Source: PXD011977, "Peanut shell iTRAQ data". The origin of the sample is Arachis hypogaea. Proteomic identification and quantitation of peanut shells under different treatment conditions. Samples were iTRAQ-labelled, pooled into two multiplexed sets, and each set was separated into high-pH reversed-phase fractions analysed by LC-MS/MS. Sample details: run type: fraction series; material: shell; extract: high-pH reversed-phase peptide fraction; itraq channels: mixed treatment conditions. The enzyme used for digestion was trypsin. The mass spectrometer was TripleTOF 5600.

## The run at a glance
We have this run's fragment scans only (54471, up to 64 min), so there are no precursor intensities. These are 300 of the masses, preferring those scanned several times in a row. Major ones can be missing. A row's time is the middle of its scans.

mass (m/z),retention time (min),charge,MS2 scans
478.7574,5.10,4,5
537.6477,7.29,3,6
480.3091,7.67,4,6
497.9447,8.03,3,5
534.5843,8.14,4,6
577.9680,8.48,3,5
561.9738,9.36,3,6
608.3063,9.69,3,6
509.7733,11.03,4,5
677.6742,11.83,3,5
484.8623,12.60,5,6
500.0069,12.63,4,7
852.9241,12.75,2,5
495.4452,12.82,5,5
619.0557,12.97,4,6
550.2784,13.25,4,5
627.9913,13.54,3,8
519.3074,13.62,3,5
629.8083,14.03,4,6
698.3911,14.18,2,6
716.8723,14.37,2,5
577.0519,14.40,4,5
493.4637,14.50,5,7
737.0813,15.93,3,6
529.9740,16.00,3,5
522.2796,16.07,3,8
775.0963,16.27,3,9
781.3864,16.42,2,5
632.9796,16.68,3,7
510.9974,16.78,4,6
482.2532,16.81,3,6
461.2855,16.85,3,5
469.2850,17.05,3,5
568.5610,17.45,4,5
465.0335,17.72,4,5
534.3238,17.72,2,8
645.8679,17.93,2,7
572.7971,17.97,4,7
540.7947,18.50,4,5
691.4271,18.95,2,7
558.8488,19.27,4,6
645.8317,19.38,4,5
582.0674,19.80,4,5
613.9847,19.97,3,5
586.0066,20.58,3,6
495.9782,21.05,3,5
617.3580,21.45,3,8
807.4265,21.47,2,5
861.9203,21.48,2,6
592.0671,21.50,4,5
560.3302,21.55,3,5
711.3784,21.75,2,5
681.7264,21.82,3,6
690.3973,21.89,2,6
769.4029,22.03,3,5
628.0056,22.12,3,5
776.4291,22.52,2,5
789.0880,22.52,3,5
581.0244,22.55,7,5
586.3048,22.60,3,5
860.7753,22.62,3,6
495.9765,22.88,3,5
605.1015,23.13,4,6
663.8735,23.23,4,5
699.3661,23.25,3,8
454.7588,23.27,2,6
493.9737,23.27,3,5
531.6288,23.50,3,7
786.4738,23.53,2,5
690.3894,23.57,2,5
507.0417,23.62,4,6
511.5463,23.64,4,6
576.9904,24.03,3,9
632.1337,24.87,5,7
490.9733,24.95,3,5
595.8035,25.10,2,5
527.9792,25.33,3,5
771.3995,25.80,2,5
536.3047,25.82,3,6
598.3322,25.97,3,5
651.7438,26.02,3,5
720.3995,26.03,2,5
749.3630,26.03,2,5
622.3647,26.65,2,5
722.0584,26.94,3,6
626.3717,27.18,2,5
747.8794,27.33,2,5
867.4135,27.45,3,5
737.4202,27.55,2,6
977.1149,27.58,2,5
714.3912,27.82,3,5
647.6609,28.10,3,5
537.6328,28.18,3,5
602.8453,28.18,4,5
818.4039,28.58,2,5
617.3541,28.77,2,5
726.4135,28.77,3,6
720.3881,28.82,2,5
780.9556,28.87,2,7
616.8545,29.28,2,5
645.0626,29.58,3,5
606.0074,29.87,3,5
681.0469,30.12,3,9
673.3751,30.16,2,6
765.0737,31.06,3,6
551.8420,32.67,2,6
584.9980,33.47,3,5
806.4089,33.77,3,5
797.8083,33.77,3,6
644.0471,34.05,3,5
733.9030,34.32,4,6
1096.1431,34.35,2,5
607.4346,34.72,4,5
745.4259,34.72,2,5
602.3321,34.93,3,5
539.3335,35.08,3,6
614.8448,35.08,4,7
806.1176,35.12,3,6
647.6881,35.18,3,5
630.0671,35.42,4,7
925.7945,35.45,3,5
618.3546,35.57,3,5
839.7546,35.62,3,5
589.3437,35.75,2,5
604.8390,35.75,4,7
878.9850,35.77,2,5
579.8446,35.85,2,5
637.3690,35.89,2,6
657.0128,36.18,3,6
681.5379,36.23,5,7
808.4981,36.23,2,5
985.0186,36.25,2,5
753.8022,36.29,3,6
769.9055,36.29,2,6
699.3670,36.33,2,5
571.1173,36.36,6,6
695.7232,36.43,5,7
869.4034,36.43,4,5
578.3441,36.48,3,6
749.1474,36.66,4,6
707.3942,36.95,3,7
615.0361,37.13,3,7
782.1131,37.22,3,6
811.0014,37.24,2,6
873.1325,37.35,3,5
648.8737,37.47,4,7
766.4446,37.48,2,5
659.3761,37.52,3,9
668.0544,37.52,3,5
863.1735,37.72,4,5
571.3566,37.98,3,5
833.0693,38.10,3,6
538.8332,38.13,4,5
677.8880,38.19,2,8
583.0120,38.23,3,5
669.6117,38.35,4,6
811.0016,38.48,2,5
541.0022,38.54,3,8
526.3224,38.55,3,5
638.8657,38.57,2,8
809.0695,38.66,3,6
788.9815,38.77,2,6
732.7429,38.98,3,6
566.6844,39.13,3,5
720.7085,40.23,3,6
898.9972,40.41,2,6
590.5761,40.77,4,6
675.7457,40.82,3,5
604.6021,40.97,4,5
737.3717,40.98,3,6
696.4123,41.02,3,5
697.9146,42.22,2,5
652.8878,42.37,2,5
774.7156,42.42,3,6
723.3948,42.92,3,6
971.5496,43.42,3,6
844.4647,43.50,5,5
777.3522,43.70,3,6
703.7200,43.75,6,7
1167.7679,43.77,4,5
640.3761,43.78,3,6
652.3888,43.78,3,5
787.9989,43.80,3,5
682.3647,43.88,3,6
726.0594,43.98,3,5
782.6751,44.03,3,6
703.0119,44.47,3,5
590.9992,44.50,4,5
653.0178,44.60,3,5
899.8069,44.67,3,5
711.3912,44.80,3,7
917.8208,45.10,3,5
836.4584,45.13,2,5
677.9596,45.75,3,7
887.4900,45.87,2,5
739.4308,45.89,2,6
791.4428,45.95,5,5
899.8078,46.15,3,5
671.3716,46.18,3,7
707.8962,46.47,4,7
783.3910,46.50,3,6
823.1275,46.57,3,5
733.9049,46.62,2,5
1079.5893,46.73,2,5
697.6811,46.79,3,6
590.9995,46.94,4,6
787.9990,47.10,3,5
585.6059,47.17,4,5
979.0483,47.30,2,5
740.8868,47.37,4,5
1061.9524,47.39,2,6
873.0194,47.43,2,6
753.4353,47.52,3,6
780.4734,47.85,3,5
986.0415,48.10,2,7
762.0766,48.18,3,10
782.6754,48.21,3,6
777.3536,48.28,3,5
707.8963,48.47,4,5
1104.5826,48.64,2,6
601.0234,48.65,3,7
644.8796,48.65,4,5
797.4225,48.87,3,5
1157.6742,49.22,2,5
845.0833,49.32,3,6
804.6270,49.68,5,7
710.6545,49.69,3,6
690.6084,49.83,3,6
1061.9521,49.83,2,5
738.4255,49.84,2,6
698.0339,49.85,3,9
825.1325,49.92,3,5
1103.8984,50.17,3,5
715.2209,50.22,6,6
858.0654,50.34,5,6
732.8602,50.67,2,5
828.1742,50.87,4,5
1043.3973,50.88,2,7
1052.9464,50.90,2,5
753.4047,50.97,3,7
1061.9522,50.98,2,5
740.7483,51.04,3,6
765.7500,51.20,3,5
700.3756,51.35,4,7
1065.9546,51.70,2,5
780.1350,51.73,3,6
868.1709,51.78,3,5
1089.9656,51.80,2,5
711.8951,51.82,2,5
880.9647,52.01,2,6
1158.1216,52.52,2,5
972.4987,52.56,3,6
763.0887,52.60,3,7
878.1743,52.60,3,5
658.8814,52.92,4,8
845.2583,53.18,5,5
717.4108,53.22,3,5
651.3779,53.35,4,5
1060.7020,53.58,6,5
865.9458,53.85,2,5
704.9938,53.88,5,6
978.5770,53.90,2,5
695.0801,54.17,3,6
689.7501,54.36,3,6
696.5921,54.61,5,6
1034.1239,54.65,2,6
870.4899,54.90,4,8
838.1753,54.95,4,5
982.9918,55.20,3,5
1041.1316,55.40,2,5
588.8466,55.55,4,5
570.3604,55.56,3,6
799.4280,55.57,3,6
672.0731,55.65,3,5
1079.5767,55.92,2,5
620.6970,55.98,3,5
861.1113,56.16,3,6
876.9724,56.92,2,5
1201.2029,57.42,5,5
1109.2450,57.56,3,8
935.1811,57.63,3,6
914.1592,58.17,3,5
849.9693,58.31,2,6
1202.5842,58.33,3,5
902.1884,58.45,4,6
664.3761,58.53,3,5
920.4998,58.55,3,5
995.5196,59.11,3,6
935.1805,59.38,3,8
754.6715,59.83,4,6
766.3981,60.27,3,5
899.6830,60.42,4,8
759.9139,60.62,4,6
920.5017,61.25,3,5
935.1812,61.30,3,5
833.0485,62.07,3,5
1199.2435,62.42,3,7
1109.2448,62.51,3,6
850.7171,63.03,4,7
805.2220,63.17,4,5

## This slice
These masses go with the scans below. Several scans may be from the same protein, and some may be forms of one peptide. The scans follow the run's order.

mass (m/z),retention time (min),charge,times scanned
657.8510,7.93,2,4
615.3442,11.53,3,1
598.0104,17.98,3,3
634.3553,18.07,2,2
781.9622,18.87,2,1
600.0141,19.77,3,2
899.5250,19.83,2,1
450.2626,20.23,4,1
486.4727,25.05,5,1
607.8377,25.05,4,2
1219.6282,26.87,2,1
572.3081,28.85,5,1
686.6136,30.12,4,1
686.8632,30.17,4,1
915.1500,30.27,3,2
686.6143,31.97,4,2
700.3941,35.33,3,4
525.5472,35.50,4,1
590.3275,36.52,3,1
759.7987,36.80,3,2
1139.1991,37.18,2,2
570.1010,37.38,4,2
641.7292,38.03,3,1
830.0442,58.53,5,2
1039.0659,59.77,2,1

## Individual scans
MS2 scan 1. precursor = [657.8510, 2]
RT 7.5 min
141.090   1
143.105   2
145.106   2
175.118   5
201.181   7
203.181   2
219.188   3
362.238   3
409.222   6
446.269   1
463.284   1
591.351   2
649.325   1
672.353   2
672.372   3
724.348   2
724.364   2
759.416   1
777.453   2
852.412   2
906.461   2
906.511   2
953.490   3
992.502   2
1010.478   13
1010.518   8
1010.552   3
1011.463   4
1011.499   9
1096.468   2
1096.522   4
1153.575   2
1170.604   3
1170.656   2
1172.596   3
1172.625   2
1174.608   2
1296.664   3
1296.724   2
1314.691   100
Leading candidate: (itraq8)-GTQSVEFSR
ID confidence: 0.90
Alternatives: none
From: Ribosomal eL28/Mak16 domain-containing protein (Ahy_A07g036178, A0A445CFG7)
Peak identities: 175.118 (y1 +R), 409.222 (y3 +FS), 724.364 (y6 +SVE), 852.412 (y7 +Q), 953.490 (y8 +T), 362.238 (b1 +(itraq8)-G), 463.284 (b2 +T), 591.351 (b3 +Q), 777.453 (b5 +SV), 759.416 (b5-H2O), 649.325 (p-NH3^2)

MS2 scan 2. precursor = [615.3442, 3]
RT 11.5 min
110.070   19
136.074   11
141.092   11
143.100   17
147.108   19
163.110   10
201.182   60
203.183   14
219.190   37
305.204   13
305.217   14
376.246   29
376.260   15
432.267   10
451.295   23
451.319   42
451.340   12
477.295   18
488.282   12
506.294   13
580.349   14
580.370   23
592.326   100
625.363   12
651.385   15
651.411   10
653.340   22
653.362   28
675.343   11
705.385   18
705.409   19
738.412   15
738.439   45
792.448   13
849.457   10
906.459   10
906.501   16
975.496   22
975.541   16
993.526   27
Leading candidate: (itraq8)-ATDLSGGSISAEK(itraq8)
ID confidence: 0.99
Alternatives: none
From: Methyltransferase (Ahy_A07g034760, A0A445CCX5)
Peak identities: 451.319 (y1 +K(itraq8)), 580.370 (y2 +E), 738.439 (y4 +SA), 376.246 (b1 +(itraq8)-A), 477.295 (b2 +T), 592.326 (b3 +D), 705.409 (b4 +L), 792.448 (b5 +S), 849.457 (b6 +G), 906.501 (b7 +G), 993.526 (b8 +S), 975.496 (b8-H2O)

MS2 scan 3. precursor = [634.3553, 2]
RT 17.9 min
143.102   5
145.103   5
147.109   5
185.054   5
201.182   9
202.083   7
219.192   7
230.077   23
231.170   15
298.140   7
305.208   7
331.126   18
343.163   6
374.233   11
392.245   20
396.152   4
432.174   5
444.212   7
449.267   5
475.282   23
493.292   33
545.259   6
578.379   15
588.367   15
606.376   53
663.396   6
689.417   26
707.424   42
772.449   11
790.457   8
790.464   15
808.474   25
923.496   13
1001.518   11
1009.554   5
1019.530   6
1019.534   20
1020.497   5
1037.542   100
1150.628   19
Leading candidate: (itraq8)-STLTTN(deam)NIV
ID confidence: 0.85
Alternatives: (itraq8)-STLTTNN(deam)IV [0.15]
The site of the modification is ambiguous.
From: a variant or close relative of Legume lectin domain-containing protein (Ahy_A07g036498, A0A445CGD5)
Peak identities for the leading candidate: 231.170 (y2 +IV), 392.245 (b1 +(itraq8)-S), 493.292 (b2 +T), 606.376 (b3 +L), 707.424 (b4 +T), 808.474 (b5 +T), 923.496 (b6 +N(deam)), 1037.542 (b7 +N), 1150.628 (b8 +I), 475.282 (b2-H2O), 588.367 (b3-H2O), 689.417 (b4-H2O), 790.464 (b5-H2O), 1019.530 (b7-H2O), 578.379 (a3), 1009.554 (a7), 202.083 (int(N(deam)N-CO)), 230.077 (int(N(deam)N)), 331.126 (int(TN(deam)N)), 343.163 (int(N(deam)NI)), 432.174 (int(TTN(deam)N)), 444.212 (int(TN(deam)NI))

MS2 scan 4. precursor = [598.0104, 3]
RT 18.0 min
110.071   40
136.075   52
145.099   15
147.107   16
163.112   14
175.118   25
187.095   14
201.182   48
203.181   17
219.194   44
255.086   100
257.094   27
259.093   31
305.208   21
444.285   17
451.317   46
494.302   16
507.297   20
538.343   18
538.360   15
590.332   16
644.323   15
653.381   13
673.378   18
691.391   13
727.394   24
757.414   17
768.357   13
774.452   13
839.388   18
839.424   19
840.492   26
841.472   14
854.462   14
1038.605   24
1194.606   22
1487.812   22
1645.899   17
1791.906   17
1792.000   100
Leading candidate: (itraq8)-RPFSVFTDSK(itraq8)
ID confidence: 0.90
Alternatives: none
From: Thioredoxin reductase (Ahy_Scaffold1g107240, A0A444WV29)
Peak identities: 451.317 (y1 +K(itraq8)), 538.343 (y2 +S), 653.381 (y3 +D), 1038.605 (b6), 774.452 (b4-H2O)

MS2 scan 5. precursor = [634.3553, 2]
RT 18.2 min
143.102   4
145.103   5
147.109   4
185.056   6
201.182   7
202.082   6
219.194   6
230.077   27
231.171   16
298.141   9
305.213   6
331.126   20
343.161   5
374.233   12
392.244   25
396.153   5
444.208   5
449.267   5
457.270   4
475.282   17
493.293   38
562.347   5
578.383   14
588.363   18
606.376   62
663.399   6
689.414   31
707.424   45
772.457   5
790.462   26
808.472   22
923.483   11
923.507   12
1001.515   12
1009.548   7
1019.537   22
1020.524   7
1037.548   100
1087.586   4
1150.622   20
Same precursor as scan 3 and at about the same time. The peaks in common include scan 3's b2, b3, b4, b5, b6, b7, b8 and y2.
Leading candidate: (itraq8)-STLTTN(deam)NIV
ID confidence: 0.80
Alternatives: (itraq8)-STLTTNN(deam)IV [0.20]
The site of the modification is ambiguous.
From: a variant or close relative of Legume lectin domain-containing protein (Ahy_A07g036498, A0A445CGD5)
Peak identities for the leading candidate: 231.171 (y2 +IV), 392.244 (b1 +(itraq8)-S), 493.293 (b2 +T), 606.376 (b3 +L), 707.424 (b4 +T), 808.472 (b5 +T), 923.507 (b6 +N(deam)), 1037.548 (b7 +N), 1150.622 (b8 +I), 475.282 (b2-H2O), 588.363 (b3-H2O), 689.414 (b4-H2O), 790.462 (b5-H2O), 1019.537 (b7-H2O), 1020.524 (b7-NH3), 578.383 (a3), 1009.548 (a7), 202.082 (int(N(deam)N-CO)), 230.077 (int(N(deam)N)), 331.126 (int(TN(deam)N)), 343.161 (int(N(deam)NI)), 444.208 (int(TN(deam)NI)), 305.213 (cleaved tag)

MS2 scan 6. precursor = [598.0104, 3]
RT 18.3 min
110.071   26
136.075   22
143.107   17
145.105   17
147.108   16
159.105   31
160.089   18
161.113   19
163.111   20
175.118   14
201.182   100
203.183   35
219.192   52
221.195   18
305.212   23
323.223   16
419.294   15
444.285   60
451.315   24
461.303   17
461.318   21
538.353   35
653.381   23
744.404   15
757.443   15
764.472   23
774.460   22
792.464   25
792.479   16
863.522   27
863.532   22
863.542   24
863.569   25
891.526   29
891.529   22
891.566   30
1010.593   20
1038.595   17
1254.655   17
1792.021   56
The same precursor as scan 4 and at about the same time. Shared peaks include that scan's b6, y1, y2 and y3.
Leading candidate: (itraq8)-RPFSVFTDSK(itraq8)
ID confidence: 0.99
Alternatives: none
From: Thioredoxin reductase (Ahy_Scaffold1g107240, A0A444WV29)
Peak identities: 451.315 (y1 +K(itraq8)), 538.353 (y2 +S), 653.381 (y3 +D), 461.318 (b1 +(itraq8)-R), 792.464 (b4 +PFS), 891.529 (b5 +V), 1038.595 (b6 +F), 1254.655 (b8 +TD), 774.460 (b4-H2O), 764.472 (a4), 863.532 (a5), 1792.021 (p), 305.212 (cleaved tag)

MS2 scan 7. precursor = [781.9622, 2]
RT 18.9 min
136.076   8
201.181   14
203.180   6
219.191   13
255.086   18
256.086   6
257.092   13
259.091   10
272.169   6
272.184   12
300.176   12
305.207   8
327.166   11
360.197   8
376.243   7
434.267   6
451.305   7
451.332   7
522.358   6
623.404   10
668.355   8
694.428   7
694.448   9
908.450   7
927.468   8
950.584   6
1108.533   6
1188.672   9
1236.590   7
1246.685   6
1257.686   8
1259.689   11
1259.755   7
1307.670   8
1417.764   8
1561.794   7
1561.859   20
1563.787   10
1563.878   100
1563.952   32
Leading candidate: WIVQSGVVATAK(itraq8)
ID confidence: 0.65
Alternatives: none
From: Legume lectin domain-containing protein (Ahy_A07g036498, A0A445CGD5), if the peptide is right
Peak identities: 522.358 (y2 +AK(itraq8)), 623.404 (y3 +T), 694.448 (y4 +A), 300.176 (b2 +WI)

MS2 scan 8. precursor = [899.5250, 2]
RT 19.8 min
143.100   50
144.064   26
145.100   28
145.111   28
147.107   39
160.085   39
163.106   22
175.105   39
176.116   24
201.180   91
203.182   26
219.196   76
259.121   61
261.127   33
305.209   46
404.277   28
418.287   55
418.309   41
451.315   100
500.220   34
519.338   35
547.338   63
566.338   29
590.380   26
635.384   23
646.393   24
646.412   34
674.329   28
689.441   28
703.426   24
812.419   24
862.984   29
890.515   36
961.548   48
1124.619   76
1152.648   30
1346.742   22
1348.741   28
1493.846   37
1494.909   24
Leading candidate: (itraq8)-LEVGSETVIDK(itraq8)
ID confidence: 0.99
Alternatives: none
From: Hydroxymethylglutaryl-CoA synthase (Ahy_B05g079165, A0A444Z990)
Peak identities: 451.315 (y1 +K(itraq8)), 566.338 (y2 +D), 1152.648 (y8), 547.338 (b2 +(itraq8)-LE), 646.412 (b3 +V), 703.426 (b4 +G), 519.338 (a2), 890.515 (p-H2O^2), 305.209 (cleaved tag)

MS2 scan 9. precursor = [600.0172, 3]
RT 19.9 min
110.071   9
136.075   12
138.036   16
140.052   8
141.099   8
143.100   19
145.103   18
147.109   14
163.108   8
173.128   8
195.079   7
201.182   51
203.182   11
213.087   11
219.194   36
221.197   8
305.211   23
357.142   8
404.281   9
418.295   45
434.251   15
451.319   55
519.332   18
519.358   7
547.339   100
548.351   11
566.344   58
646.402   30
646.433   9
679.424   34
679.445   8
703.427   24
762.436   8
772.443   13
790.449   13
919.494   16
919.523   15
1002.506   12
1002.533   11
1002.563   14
The same neutral mass as scan 8, at another charge and at about the same time. The peaks in common include scan 8's b2, b3, b4, y1 and y2.
Leading candidate: (itraq8)-LEVGSETVIDK(itraq8)
ID confidence: 0.99
Alternatives: none
From: Hydroxymethylglutaryl-CoA synthase (Ahy_B05g079165, A0A444Z990)
Peak identities: 451.319 (y1 +K(itraq8)), 566.344 (y2 +D), 679.424 (y3 +I), 418.295 (b1 +(itraq8)-L), 547.339 (b2 +E), 646.402 (b3 +V), 703.427 (b4 +G), 790.449 (b5 +S), 919.494 (b6 +E), 772.443 (b5-H2O), 1002.533 (b7-H2O), 305.211 (cleaved tag)

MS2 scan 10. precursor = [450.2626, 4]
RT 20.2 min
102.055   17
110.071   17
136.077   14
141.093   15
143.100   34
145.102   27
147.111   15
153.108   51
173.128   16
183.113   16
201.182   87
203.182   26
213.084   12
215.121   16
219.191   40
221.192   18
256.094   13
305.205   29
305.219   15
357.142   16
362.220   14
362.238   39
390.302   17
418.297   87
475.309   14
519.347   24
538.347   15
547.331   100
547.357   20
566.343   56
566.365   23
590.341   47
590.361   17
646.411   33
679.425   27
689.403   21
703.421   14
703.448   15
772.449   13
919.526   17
Same neutral mass as scan 9, in a different charge state and at about the same time. Recurring here: scan 9's b1, b2, b3, b4, y2 and y3.
Leading candidate: (itraq8)-LEVGSETVIDK(itraq8)
ID confidence: 0.99
Alternatives: none
From: Hydroxymethylglutaryl-CoA synthase (Ahy_B05g079165, A0A444Z990)
Peak identities: 566.343 (y2 +DK(itraq8)), 679.425 (y3 +I), 418.297 (b1 +(itraq8)-L), 547.331 (b2 +E), 646.411 (b3 +V), 703.421 (b4 +G), 772.449 (b5-H2O), 390.302 (a1), 519.347 (a2), 102.055 (immonium E)

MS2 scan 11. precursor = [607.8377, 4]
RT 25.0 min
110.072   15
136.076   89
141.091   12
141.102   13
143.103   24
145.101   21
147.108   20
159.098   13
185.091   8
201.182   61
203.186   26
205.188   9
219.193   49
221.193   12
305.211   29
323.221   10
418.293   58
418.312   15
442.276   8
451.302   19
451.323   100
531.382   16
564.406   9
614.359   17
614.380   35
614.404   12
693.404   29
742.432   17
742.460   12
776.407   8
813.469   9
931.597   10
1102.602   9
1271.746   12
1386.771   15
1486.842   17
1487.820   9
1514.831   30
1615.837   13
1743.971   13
Leading candidate: (itraq8)-ILMLRPADGNETAGAYK(itraq8)
ID confidence: 0.99
Alternatives: none
From: transketolase (Ahy_B09g099515, A0A444XUY6)
Peak identities: 451.323 (y1 +K(itraq8)), 614.380 (y2 +Y), 742.432 (y4 +GA), 813.469 (y5 +A), 418.293 (b1 +(itraq8)-I), 531.382 (b2 +L), 931.597 (b5 +MLR), 1271.746 (b9), 693.404 (b10^2 +N), 1514.831 (b11 +E), 1743.971 (b14 +TAG), 1486.842 (a11), 136.076 (immonium Y), 305.211 (cleaved tag)

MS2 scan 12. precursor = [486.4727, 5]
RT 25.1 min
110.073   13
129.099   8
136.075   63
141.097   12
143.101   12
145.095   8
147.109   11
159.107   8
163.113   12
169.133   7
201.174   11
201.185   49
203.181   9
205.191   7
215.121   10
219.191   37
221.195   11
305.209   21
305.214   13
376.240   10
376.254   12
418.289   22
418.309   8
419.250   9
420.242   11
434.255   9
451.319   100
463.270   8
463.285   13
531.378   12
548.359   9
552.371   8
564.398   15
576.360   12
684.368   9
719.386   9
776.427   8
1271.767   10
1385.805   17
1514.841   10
Leading candidate: (itraq8)-ILMLRPADGNETAGAYK(itraq8)
ID confidence: 0.30
Alternatives: (itraq8)-ISAMSVSERVAAERGEK(itraq8) [0.15]
More than one peptide fits the precursor and some of the fragments.
From: transketolase (Ahy_B09g099515, A0A444XUY6), if the peptide is right
Peak identities for the leading candidate: 451.319 (y1 +K(itraq8)), 418.289 (b1 +(itraq8)-I), 531.378 (b2 +L), 1271.767 (b9), 1385.805 (b10 +N), 1514.841 (b11 +E), 136.075 (immonium Y), 305.214 (cleaved tag)

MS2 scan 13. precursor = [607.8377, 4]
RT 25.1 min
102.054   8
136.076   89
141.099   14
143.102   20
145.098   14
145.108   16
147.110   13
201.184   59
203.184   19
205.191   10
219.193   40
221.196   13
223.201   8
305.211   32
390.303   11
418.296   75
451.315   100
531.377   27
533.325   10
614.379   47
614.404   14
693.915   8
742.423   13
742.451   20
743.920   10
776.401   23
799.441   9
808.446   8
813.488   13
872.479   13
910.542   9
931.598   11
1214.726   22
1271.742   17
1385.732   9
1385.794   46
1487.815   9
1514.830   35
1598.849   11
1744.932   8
The same precursor as scan 11 and at about the same time. Shared peaks include that scan's b1, b2, b5, b9, b11, y1, y2 and y5.
Leading candidate: (itraq8)-ILMLRPADGNETAGAYK(itraq8)
ID confidence: 0.99
Alternatives: none
From: transketolase (Ahy_B09g099515, A0A444XUY6)
Peak identities: 451.315 (y1 +K(itraq8)), 614.379 (y2 +Y), 742.451 (y4 +GA), 813.488 (y5 +A), 418.296 (b1 +(itraq8)-I), 531.377 (b2 +L), 931.598 (b5 +MLR), 1214.726 (b8 +PAD), 1271.742 (b9 +G), 1385.794 (b10 +N), 1514.830 (b11 +E), 808.446 (b12^2 +T), 872.479 (b14^2 +AG), 1598.849 (b12-NH3), 799.441 (b12-H2O^2), 390.303 (a1), 102.054 (immonium E), 136.076 (immonium Y), 305.211 (cleaved tag)

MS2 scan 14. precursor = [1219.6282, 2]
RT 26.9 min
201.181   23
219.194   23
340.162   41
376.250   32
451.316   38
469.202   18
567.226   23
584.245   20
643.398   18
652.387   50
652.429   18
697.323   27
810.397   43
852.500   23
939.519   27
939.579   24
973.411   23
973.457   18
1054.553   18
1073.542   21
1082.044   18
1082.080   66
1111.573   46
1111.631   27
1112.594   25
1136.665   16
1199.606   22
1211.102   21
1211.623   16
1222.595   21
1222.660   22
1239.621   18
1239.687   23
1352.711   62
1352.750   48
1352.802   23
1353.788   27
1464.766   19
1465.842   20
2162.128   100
Leading candidate: FEPNQEDLILQGDSSISNK(itraq8)
ID confidence: 0.99
Alternatives: none
From: Legume lectin domain-containing protein (Ahy_A07g036498, A0A445CGD5)
Peak identities: 451.316 (y1 +K(itraq8)), 652.387 (y3 +SN), 852.500 (y5 +SI), 939.519 (y6 +S), 1054.553 (y7 +D), 1111.573 (y8 +G), 1239.621 (y9 +Q), 1352.750 (y10 +L), 1465.842 (y11 +I), 2162.128 (y17), 973.411 (b8), 1199.606 (b10 +IL), 1222.595 (y9-NH3), 1211.102 (p-NH3^2), 340.162 (int(PNQ)), 469.202 (int(EPNQ))

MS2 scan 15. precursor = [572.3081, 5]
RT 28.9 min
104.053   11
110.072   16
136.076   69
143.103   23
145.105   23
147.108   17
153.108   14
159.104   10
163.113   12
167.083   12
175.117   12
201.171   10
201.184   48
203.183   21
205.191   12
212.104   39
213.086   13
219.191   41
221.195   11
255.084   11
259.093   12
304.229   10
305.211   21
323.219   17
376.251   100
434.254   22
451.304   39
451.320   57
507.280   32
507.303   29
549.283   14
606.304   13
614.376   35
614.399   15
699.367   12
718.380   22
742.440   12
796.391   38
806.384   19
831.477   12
Relative to scan 11, the neutral mass is about 429.18 Da heavier. The peaks in common include that scan's y1, y2 and y4.
Leading candidate: (itraq8)-AMPNILM(ox)LRPADGNETAGAYK(itraq8)
ID confidence: 0.90
Alternatives: none
From: transketolase (Ahy_B09g099515, A0A444XUY6)
Peak identities: 451.320 (y1 +K(itraq8)), 614.376 (y2 +Y), 742.440 (y4 +GA), 376.251 (b1 +(itraq8)-A), 718.380 (b4 +MPN), 831.477 (b5 +I), 104.053 (immonium M), 136.076 (immonium Y), 305.211 (cleaved tag)

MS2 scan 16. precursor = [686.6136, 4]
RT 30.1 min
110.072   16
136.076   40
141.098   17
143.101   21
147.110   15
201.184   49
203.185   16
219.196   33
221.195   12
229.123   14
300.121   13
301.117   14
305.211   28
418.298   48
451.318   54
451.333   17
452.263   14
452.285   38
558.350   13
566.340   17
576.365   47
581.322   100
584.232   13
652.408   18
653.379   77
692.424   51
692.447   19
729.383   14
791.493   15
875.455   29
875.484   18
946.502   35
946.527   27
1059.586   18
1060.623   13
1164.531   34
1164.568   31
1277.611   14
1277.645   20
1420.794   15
Leading candidate: (itraq8)-FEPNQEDLILQGDSSISN(deam)K(itraq8)
ID confidence: 0.90
Alternatives: none
From: Legume lectin domain-containing protein (Ahy_A07g036498, A0A445CGD5)
Peak identities: 451.318 (y1 +K(itraq8)), 566.340 (y2 +N(deam)), 653.379 (y3 +S), 452.285 (b1 +(itraq8)-F), 581.322 (b2 +E), 1164.531 (b7), 1277.645 (b8 +L), 301.117 (int(QGD)), 584.232 (int(PNQED)), 305.211 (cleaved tag)

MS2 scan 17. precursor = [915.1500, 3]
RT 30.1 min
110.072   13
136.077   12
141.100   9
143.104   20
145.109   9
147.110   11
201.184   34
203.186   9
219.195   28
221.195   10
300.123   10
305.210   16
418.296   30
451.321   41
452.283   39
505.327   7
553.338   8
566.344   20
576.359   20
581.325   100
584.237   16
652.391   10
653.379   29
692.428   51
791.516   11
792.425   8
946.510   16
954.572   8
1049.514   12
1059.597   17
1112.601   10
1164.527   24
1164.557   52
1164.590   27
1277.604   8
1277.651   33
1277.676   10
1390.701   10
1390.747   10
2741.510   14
The same neutral mass as scan 16, at another charge and at about the same time. The peaks in common include scan 16's b1, b2, b7, b8, y1, y2 and y3.
Leading candidate: (itraq8)-FEPNQEDLILQGDSSISN(deam)K(itraq8)
ID confidence: 0.99
Alternatives: none
From: Legume lectin domain-containing protein (Ahy_A07g036498, A0A445CGD5)
Peak identities: 451.321 (y1 +K(itraq8)), 566.344 (y2 +N(deam)), 653.379 (y3 +S), 452.283 (b1 +(itraq8)-F), 581.325 (b2 +E), 792.425 (b4 +PN), 1049.514 (b6 +QE), 1164.557 (b7 +D), 1277.651 (b8 +L), 1390.701 (b9 +I), 553.338 (a2), 584.237 (int(PNQED))

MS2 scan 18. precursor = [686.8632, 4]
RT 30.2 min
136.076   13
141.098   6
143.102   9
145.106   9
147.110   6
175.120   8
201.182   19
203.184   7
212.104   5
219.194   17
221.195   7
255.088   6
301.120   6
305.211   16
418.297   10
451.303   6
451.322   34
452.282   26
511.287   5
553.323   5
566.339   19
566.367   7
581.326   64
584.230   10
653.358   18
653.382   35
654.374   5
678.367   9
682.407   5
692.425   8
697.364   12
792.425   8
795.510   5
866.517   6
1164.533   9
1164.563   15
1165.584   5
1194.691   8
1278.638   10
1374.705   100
Leading candidate: (itraq8)-FEPNQEDLILQGDSSISN(deam)K(itraq8) selected as M+1
ID confidence: 0.85
Alternatives: none
From: Legume lectin domain-containing protein (Ahy_A07g036498, A0A445CGD5)
Peak identities: 451.322 (y1 +K(itraq8)), 566.339 (y2 +N(deam)), 653.382 (y3 +S), 452.282 (b1 +(itraq8)-F), 581.326 (b2 +E), 678.367 (b3 +P), 792.425 (b4 +N), 1164.533 (b7 +QED), 553.323 (a2), 584.230 (int(PNQED))

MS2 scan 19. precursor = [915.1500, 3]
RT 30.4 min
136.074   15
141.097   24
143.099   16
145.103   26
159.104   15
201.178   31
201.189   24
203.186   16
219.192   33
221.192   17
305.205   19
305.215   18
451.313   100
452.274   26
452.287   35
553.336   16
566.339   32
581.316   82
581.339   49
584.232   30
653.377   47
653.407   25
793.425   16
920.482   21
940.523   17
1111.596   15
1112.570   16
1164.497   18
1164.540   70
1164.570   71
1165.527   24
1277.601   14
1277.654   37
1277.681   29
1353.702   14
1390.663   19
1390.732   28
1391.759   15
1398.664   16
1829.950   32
Same precursor as scan 17 and at about the same time. Shared peaks include scan 17's b1, b2, b7, b8, y1, y2 and y3.
Leading candidate: (itraq8)-FEPNQEDLILQGDSSISN(deam)K(itraq8)
ID confidence: 0.99
Alternatives: none
From: Legume lectin domain-containing protein (Ahy_A07g036498, A0A445CGD5)
Peak identities: 451.313 (y1 +K(itraq8)), 566.339 (y2 +N(deam)), 653.377 (y3 +S), 940.523 (y6 +SSI), 1112.570 (y8 +GD), 1353.702 (y10 +LQ), 452.287 (b1 +(itraq8)-F), 581.316 (b2 +E), 920.482 (b5 +PNQ), 1164.540 (b7 +ED), 1277.654 (b8 +L), 1390.732 (b9 +I), 553.336 (a2), 584.232 (int(PNQED))

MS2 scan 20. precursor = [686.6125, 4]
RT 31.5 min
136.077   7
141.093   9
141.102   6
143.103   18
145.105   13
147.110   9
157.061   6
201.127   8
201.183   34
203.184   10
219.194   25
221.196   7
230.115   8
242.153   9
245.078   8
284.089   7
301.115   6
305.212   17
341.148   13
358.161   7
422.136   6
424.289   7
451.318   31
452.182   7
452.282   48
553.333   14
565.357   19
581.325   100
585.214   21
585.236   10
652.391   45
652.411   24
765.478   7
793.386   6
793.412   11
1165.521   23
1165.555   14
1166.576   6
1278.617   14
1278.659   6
The same precursor as scan 16. A modification may sit on another residue here, which would move the fragments between the two sites. Recurring here: scan 16's b1, b2 and y1.
Leading candidate: (itraq8)-FEPN(deam)QEDLILQGDSSISNK(itraq8)
ID confidence: 0.95
Alternatives: none
From: Legume lectin domain-containing protein (Ahy_A07g036498, A0A445CGD5)
Peak identities: 451.318 (y1 +K(itraq8)), 565.357 (y2 +N), 652.391 (y3 +S), 765.478 (y4 +I), 452.282 (b1 +(itraq8)-F), 581.325 (b2 +E), 793.412 (b4 +PN(deam)), 1165.521 (b7 +QED), 1278.617 (b8 +L), 424.289 (a1), 553.333 (a2), 245.078 (int(ED)), 301.115 (int(QGD)), 341.148 (int(PN(deam)Q)), 358.161 (int(EDL)), 585.214 (int(PN(deam)QED)), 305.212 (cleaved tag)

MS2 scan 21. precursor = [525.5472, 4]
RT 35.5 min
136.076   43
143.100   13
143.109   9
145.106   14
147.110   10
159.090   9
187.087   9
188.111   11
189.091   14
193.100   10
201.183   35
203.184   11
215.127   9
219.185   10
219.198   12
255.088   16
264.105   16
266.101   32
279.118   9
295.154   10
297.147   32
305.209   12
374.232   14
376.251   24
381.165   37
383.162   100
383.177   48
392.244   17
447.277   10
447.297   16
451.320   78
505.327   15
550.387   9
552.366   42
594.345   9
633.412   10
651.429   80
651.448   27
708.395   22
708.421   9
Leading candidate: (itraq8)-AAFNLYTETLGYK(itraq8)
ID confidence: 0.65
Alternatives: (itraq8)-SLRQSNGSETGQVK(itraq8) [0.15]
More than one peptide fits the precursor and some of the fragments.
From: N-acetyltransferase (B4UWD7), if the peptide is right
Peak identities for the leading candidate: 451.320 (y1 +K(itraq8)), 376.251 (b1 +(itraq8)-A), 594.345 (b3 +AF), 708.395 (b4 +N), 136.076 (immonium Y)

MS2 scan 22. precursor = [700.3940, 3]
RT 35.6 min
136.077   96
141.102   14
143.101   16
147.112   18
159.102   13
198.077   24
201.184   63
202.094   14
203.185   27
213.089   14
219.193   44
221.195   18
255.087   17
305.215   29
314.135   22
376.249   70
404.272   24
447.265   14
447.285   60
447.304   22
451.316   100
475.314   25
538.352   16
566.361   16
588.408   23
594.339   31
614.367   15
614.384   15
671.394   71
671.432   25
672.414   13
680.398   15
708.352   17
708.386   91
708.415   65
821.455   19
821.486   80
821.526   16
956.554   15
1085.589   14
Leading candidate: (itraq8)-AAFNLYTETLGYK(itraq8)
ID confidence: 0.99
Alternatives: none
From: N-acetyltransferase (B4UWD7)
Peak identities: 451.316 (y1 +K(itraq8)), 614.384 (y2 +Y), 671.394 (y3 +G), 376.249 (b1 +(itraq8)-A), 447.285 (b2 +A), 708.386 (b4 +FN), 821.486 (b5 +L), 1085.589 (b7 +YT), 566.361 (a3), 680.398 (a4), 136.077 (immonium Y)

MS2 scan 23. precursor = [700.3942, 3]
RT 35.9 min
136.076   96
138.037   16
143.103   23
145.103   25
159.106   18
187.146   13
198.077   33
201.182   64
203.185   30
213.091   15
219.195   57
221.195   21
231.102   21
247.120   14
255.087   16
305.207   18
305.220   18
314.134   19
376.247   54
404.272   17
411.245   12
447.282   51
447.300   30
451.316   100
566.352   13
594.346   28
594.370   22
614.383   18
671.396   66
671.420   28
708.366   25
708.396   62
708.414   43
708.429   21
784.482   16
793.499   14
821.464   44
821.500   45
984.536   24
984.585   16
The same precursor as scan 22 and at about the same time. The peaks in common include scan 22's b1, b2, b4, y1, y2 and y3.
Leading candidate: (itraq8)-AAFNLYTETLGYK(itraq8)
ID confidence: 0.99
Alternatives: none
From: N-acetyltransferase (B4UWD7)
Peak identities: 451.316 (y1 +K(itraq8)), 614.383 (y2 +Y), 671.396 (y3 +G), 784.482 (y4 +L), 376.247 (b1 +(itraq8)-A), 447.282 (b2 +A), 594.346 (b3 +F), 708.396 (b4 +N), 821.464 (b5 +L), 984.536 (b6 +Y), 566.352 (a3), 136.076 (immonium Y)

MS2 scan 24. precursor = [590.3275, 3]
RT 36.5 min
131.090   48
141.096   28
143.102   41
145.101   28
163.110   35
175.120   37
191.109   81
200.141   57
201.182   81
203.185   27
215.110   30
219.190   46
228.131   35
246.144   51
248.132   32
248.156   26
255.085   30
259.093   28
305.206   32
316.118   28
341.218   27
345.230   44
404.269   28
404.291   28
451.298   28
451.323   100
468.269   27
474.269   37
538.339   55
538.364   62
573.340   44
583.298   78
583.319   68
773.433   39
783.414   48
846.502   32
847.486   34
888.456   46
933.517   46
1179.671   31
Leading candidate: (itraq8)-DALEPRHTALWR
ID confidence: 0.90
Alternatives: none
From: Aminotransferase-like plant mobile domain-containing protein (Ahy_A05g025003, A0A445D7C6)
Peak identities: 175.120 (y1 +R), 783.414 (y6), 583.319 (y9^2 +EPR)

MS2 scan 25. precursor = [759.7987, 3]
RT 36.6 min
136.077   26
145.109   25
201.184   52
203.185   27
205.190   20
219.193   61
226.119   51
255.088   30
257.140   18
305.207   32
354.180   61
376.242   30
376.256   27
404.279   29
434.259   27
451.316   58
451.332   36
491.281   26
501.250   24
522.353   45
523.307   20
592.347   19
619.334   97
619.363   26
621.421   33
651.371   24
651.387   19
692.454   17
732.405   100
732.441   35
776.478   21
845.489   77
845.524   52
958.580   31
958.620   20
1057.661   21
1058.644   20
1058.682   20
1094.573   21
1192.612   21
Leading candidate: (itraq8)-EGQILIVPQQFVVAK(itraq8)
ID confidence: 0.99
Alternatives: none
From: Cupin type-1 domain-containing protein (Ahy_B06g081675, A0A444YLR8)
Peak identities: 451.316 (y1 +K(itraq8)), 522.353 (y2 +A), 621.421 (y3 +V), 434.259 (b1 +(itraq8)-E), 491.281 (b2 +G), 619.334 (b3 +Q), 732.405 (b4 +I), 845.489 (b5 +L), 958.580 (b6 +I), 1057.661 (b7 +V)

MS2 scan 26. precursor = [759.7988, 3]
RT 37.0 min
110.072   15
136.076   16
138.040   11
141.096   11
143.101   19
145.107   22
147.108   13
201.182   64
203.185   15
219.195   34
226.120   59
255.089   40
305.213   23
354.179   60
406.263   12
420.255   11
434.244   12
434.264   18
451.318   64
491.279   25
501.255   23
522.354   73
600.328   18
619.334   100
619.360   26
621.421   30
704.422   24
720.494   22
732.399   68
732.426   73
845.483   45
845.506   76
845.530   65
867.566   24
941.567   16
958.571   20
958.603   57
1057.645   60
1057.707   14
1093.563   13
The same precursor as scan 25 and at about the same time. The peaks in common include scan 25's b1, b2, b3, b5, b7, y1, y2 and y3.
Leading candidate: (itraq8)-EGQILIVPQQFVVAK(itraq8)
ID confidence: 0.99
Alternatives: none
From: Cupin type-1 domain-containing protein (Ahy_B06g081675, A0A444YLR8)
Peak identities: 451.318 (y1 +K(itraq8)), 522.354 (y2 +A), 621.421 (y3 +V), 720.494 (y4 +V), 867.566 (y5 +F), 434.264 (b1 +(itraq8)-E), 491.279 (b2 +G), 619.334 (b3 +Q), 732.426 (b4 +I), 845.506 (b5 +L), 958.603 (b6 +I), 1057.645 (b7 +V), 941.567 (b6-NH3), 406.263 (a1), 704.422 (a4), 226.120 (int(PQ)), 354.179 (int(PQQ)), 305.213 (cleaved tag)

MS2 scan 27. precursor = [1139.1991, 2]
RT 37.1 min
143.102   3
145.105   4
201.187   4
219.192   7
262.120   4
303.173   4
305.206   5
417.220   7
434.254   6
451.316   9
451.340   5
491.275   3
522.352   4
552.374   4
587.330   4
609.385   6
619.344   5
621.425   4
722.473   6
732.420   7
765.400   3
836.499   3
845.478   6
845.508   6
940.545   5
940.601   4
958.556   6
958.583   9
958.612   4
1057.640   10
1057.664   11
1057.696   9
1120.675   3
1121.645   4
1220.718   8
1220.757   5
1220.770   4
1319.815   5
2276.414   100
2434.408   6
Same neutral mass as scan 26, at another charge and at about the same time. Recurring here: that scan's b3, b4, b5, b6, b7, y1, y2 and y3.
Leading candidate: (itraq8)-EGQILIVPQQFVVAK(itraq8)
ID confidence: 0.99
Alternatives: none
From: Cupin type-1 domain-containing protein (Ahy_B06g081675, A0A444YLR8)
Peak identities: 451.316 (y1 +K(itraq8)), 522.352 (y2 +A), 621.425 (y3 +V), 1220.718 (y8), 1319.815 (y9 +V), 434.254 (b1 +(itraq8)-E), 491.275 (b2 +G), 619.344 (b3 +Q), 732.420 (b4 +I), 845.508 (b5 +L), 958.583 (b6 +I), 1057.664 (b7 +V)

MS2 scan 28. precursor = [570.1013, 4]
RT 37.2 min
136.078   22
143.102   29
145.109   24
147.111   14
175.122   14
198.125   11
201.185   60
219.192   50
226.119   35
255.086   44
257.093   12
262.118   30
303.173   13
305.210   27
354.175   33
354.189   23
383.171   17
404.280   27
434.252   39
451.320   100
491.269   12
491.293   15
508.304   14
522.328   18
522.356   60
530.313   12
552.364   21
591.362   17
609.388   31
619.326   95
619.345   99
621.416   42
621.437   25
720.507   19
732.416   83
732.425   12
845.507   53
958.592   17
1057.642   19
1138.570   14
Same neutral mass as scan 26, at another charge and at about the same time. Recurring here: scan 26's b3, b4, b5, b6, b7, y1, y2 and y3.
Leading candidate: (itraq8)-EGQILIVPQQFVVAK(itraq8)
ID confidence: 0.99
Alternatives: none
From: Cupin type-1 domain-containing protein (Ahy_B06g081675, A0A444YLR8)
Peak identities: 451.320 (y1 +K(itraq8)), 522.356 (y2 +A), 621.416 (y3 +V), 434.252 (b1 +(itraq8)-E), 491.269 (b2 +G), 619.326 (b3 +Q), 732.416 (b4 +I), 845.507 (b5 +L), 958.592 (b6 +I), 1057.642 (b7 +V), 354.175 (int(PQQ)), 305.210 (cleaved tag)

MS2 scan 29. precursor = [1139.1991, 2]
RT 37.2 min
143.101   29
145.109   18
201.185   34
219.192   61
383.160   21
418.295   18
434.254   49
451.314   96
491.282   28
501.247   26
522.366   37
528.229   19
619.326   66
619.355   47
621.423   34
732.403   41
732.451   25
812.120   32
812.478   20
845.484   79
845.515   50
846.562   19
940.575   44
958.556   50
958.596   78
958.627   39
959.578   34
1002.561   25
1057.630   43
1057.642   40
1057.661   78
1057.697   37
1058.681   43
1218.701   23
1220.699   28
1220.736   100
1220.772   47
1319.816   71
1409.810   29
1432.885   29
The same precursor as scan 27 and at about the same time. Recurring here: scan 27's b2, b5, b6, b7, y1, y3, y8 and y9.
Leading candidate: (itraq8)-EGQILIVPQQFVVAK(itraq8)
ID confidence: 0.99
Alternatives: none
From: Cupin type-1 domain-containing protein (Ahy_B06g081675, A0A444YLR8)
Peak identities: 451.314 (y1 +K(itraq8)), 621.423 (y3 +VA), 1220.736 (y8), 1319.816 (y9 +V), 1432.885 (y10 +I), 434.254 (b1 +(itraq8)-E), 491.282 (b2 +G), 619.326 (b3 +Q), 845.515 (b5 +IL), 958.596 (b6 +I), 1057.661 (b7 +V), 940.575 (b6-H2O), 501.247 (int(PQQF))

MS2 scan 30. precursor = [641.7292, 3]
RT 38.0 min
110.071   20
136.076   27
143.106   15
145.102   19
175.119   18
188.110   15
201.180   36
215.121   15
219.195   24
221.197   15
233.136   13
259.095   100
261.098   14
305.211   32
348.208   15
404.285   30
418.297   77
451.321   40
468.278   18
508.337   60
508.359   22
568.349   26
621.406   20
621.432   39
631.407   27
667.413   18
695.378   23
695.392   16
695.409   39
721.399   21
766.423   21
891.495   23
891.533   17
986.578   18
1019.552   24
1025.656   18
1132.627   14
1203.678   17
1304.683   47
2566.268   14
Leading candidate: (itraq8)-ISIN(deam)ASLAGAVIGK(itraq8)
ID confidence: 0.80
Alternatives: none
From: Zinc finger CCCH domain-containing protein (Ahy_B09g099446, A0A444XUN6), if the peptide is right
Peak identities: 451.321 (y1 +K(itraq8)), 508.337 (y2 +G), 621.432 (y3 +I), 418.297 (b1 +(itraq8)-I), 891.495 (b6), 1203.678 (b10), 986.578 (b7-H2O), 305.211 (cleaved tag)

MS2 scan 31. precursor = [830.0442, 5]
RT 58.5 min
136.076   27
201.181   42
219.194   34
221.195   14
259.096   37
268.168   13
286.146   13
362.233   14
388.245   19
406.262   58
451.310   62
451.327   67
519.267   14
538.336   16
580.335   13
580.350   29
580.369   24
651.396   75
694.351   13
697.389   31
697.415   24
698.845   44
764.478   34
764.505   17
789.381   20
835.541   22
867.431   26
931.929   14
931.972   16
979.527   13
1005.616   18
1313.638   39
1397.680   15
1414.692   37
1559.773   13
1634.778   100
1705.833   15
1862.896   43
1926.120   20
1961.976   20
Leading candidate: (itraq8)-TPGHPENFETYGVEVTTGPLGQGIANAVGLALAEK(itraq8)
ID confidence: 0.90
Alternatives: none
From: transketolase (Ahy_B09g099515, A0A444XUY6)
Peak identities: 451.310 (y1 +K(itraq8)), 580.369 (y2 +E), 651.396 (y3 +A), 764.478 (y4 +L), 1005.616 (y7 +GLA), 1926.120 (y17), 406.262 (b1 +(itraq8)-T), 697.389 (b4 +PGH), 519.267 (b7^2 +PEN), 1313.638 (b9 +FE), 1414.692 (b10 +T), 789.381 (b11^2 +Y), 1634.778 (b12 +G), 867.431 (b13^2 +V), 1862.896 (b14 +E), 931.929 (b14^2), 1961.976 (b15 +V), 1397.680 (b10-NH3), 698.845 (b10-H2O^2), 1559.773 (b11-H2O), 136.076 (immonium Y)

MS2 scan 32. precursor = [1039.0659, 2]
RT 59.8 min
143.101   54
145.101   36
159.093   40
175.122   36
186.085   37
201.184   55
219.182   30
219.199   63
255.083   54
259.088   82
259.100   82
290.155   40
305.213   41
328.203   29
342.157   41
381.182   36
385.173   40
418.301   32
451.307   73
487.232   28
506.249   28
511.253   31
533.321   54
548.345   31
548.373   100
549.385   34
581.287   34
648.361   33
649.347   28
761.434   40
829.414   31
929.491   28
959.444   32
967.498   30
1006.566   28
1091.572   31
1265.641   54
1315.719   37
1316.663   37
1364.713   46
Leading candidate: (itraq8)-LDDLPDELWSLTSLR
ID confidence: 0.90
Alternatives: none
From: Uncharacterized protein (Ahy_A03g016115, A0A445E2B6)
Peak identities: 175.122 (y1 +R), 1316.663 (y11), 418.301 (b1 +(itraq8)-L), 533.321 (b2 +D), 648.361 (b3 +D), 761.434 (b4 +L), 159.093 (immonium W), 305.213 (cleaved tag)

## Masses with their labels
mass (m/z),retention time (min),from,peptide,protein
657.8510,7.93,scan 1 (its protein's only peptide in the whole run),(itraq8)-GTQSVEFSR,Ribosomal eL28/Mak16 domain-containing protein (A0A445CFG7) (rests on one peptide)
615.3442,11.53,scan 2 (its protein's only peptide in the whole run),(itraq8)-ATDLSGGSISAEK(itraq8),Methyltransferase (A0A445CCX5) (rests on one peptide)
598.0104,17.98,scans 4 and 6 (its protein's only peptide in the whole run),(itraq8)-RPFSVFTDSK(itraq8),Thioredoxin reductase (A0A444WV29) (rests on one peptide)
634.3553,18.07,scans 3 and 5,(itraq8)-STLTTN(deam)NIV (site uncertain),a variant or close relative of Legume lectin domain-containing protein (A0A445CGD5)
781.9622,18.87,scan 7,WIVQSGVVATAK(itraq8) (uncertain),"Legume lectin domain-containing protein (A0A445CGD5), if the peptide is right"
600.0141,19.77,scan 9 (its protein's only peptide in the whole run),(itraq8)-LEVGSETVIDK(itraq8),Hydroxymethylglutaryl-CoA synthase (A0A444Z990) (rests on one peptide)
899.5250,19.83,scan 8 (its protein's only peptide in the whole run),(itraq8)-LEVGSETVIDK(itraq8),Hydroxymethylglutaryl-CoA synthase (A0A444Z990) (rests on one peptide)
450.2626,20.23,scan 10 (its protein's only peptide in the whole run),(itraq8)-LEVGSETVIDK(itraq8),Hydroxymethylglutaryl-CoA synthase (A0A444Z990) (rests on one peptide)
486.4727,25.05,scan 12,(itraq8)-ILMLRPADGNETAGAYK(itraq8) (only a guess),"transketolase (A0A444XUY6), if the peptide is right"
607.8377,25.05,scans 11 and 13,(itraq8)-ILMLRPADGNETAGAYK(itraq8),transketolase (A0A444XUY6)
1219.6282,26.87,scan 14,FEPNQEDLILQGDSSISNK(itraq8),Legume lectin domain-containing protein (A0A445CGD5)
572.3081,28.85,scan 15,(itraq8)-AMPNILM(ox)LRPADGNETAGAYK(itraq8),transketolase (A0A444XUY6)
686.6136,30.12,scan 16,(itraq8)-FEPNQEDLILQGDSSISN(deam)K(itraq8),Legume lectin domain-containing protein (A0A445CGD5)
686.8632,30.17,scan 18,(itraq8)-FEPNQEDLILQGDSSISN(deam)K(itraq8) selected as M+1,Legume lectin domain-containing protein (A0A445CGD5)
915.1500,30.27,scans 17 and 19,(itraq8)-FEPNQEDLILQGDSSISN(deam)K(itraq8),Legume lectin domain-containing protein (A0A445CGD5)
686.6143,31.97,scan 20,(itraq8)-FEPN(deam)QEDLILQGDSSISNK(itraq8),Legume lectin domain-containing protein (A0A445CGD5)
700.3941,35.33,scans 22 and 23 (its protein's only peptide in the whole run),(itraq8)-AAFNLYTETLGYK(itraq8),N-acetyltransferase (B4UWD7) (rests on one peptide)
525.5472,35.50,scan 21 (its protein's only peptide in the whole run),(itraq8)-AAFNLYTETLGYK(itraq8) (uncertain),"N-acetyltransferase (B4UWD7), if the peptide is right (rests on one peptide)"
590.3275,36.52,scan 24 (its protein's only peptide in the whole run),(itraq8)-DALEPRHTALWR,Aminotransferase-like plant mobile domain-containing protein (A0A445D7C6) (rests on one peptide)
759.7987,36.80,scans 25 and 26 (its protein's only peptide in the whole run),(itraq8)-EGQILIVPQQFVVAK(itraq8),Cupin type-1 domain-containing protein (A0A444YLR8) (rests on one peptide)
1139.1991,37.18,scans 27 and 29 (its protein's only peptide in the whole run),(itraq8)-EGQILIVPQQFVVAK(itraq8),Cupin type-1 domain-containing protein (A0A444YLR8) (rests on one peptide)
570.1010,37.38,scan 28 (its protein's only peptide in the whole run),(itraq8)-EGQILIVPQQFVVAK(itraq8),Cupin type-1 domain-containing protein (A0A444YLR8) (rests on one peptide)
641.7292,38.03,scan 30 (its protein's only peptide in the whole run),(itraq8)-ISIN(deam)ASLAGAVIGK(itraq8) (uncertain),"Zinc finger CCCH domain-containing protein (A0A444XUN6), if the peptide is right (rests on one peptide)"
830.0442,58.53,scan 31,(itraq8)-TPGHPENFETYGVEVTTGPLGQGIANAVGLALAEK(itraq8),transketolase (A0A444XUY6)
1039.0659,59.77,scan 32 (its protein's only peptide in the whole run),(itraq8)-LDDLPDELWSLTSLR,Uncharacterized protein (A0A445E2B6) (rests on one peptide)

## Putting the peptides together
- Scans 3, 5, 14, 16, 17, 18, 19 and 20: 2 peptides of Legume lectin domain-containing protein (Ahy_A07g036498, A0A445CGD5) or of its close relatives. Scan 7 may belong here too.
- Scans 11, 13, 15 and 31: 3 peptides of transketolase (Ahy_B09g099515, A0A444XUY6). These scans cover residues 195-229 and 582-602 of its 761 residues. Scan 12 may belong here too.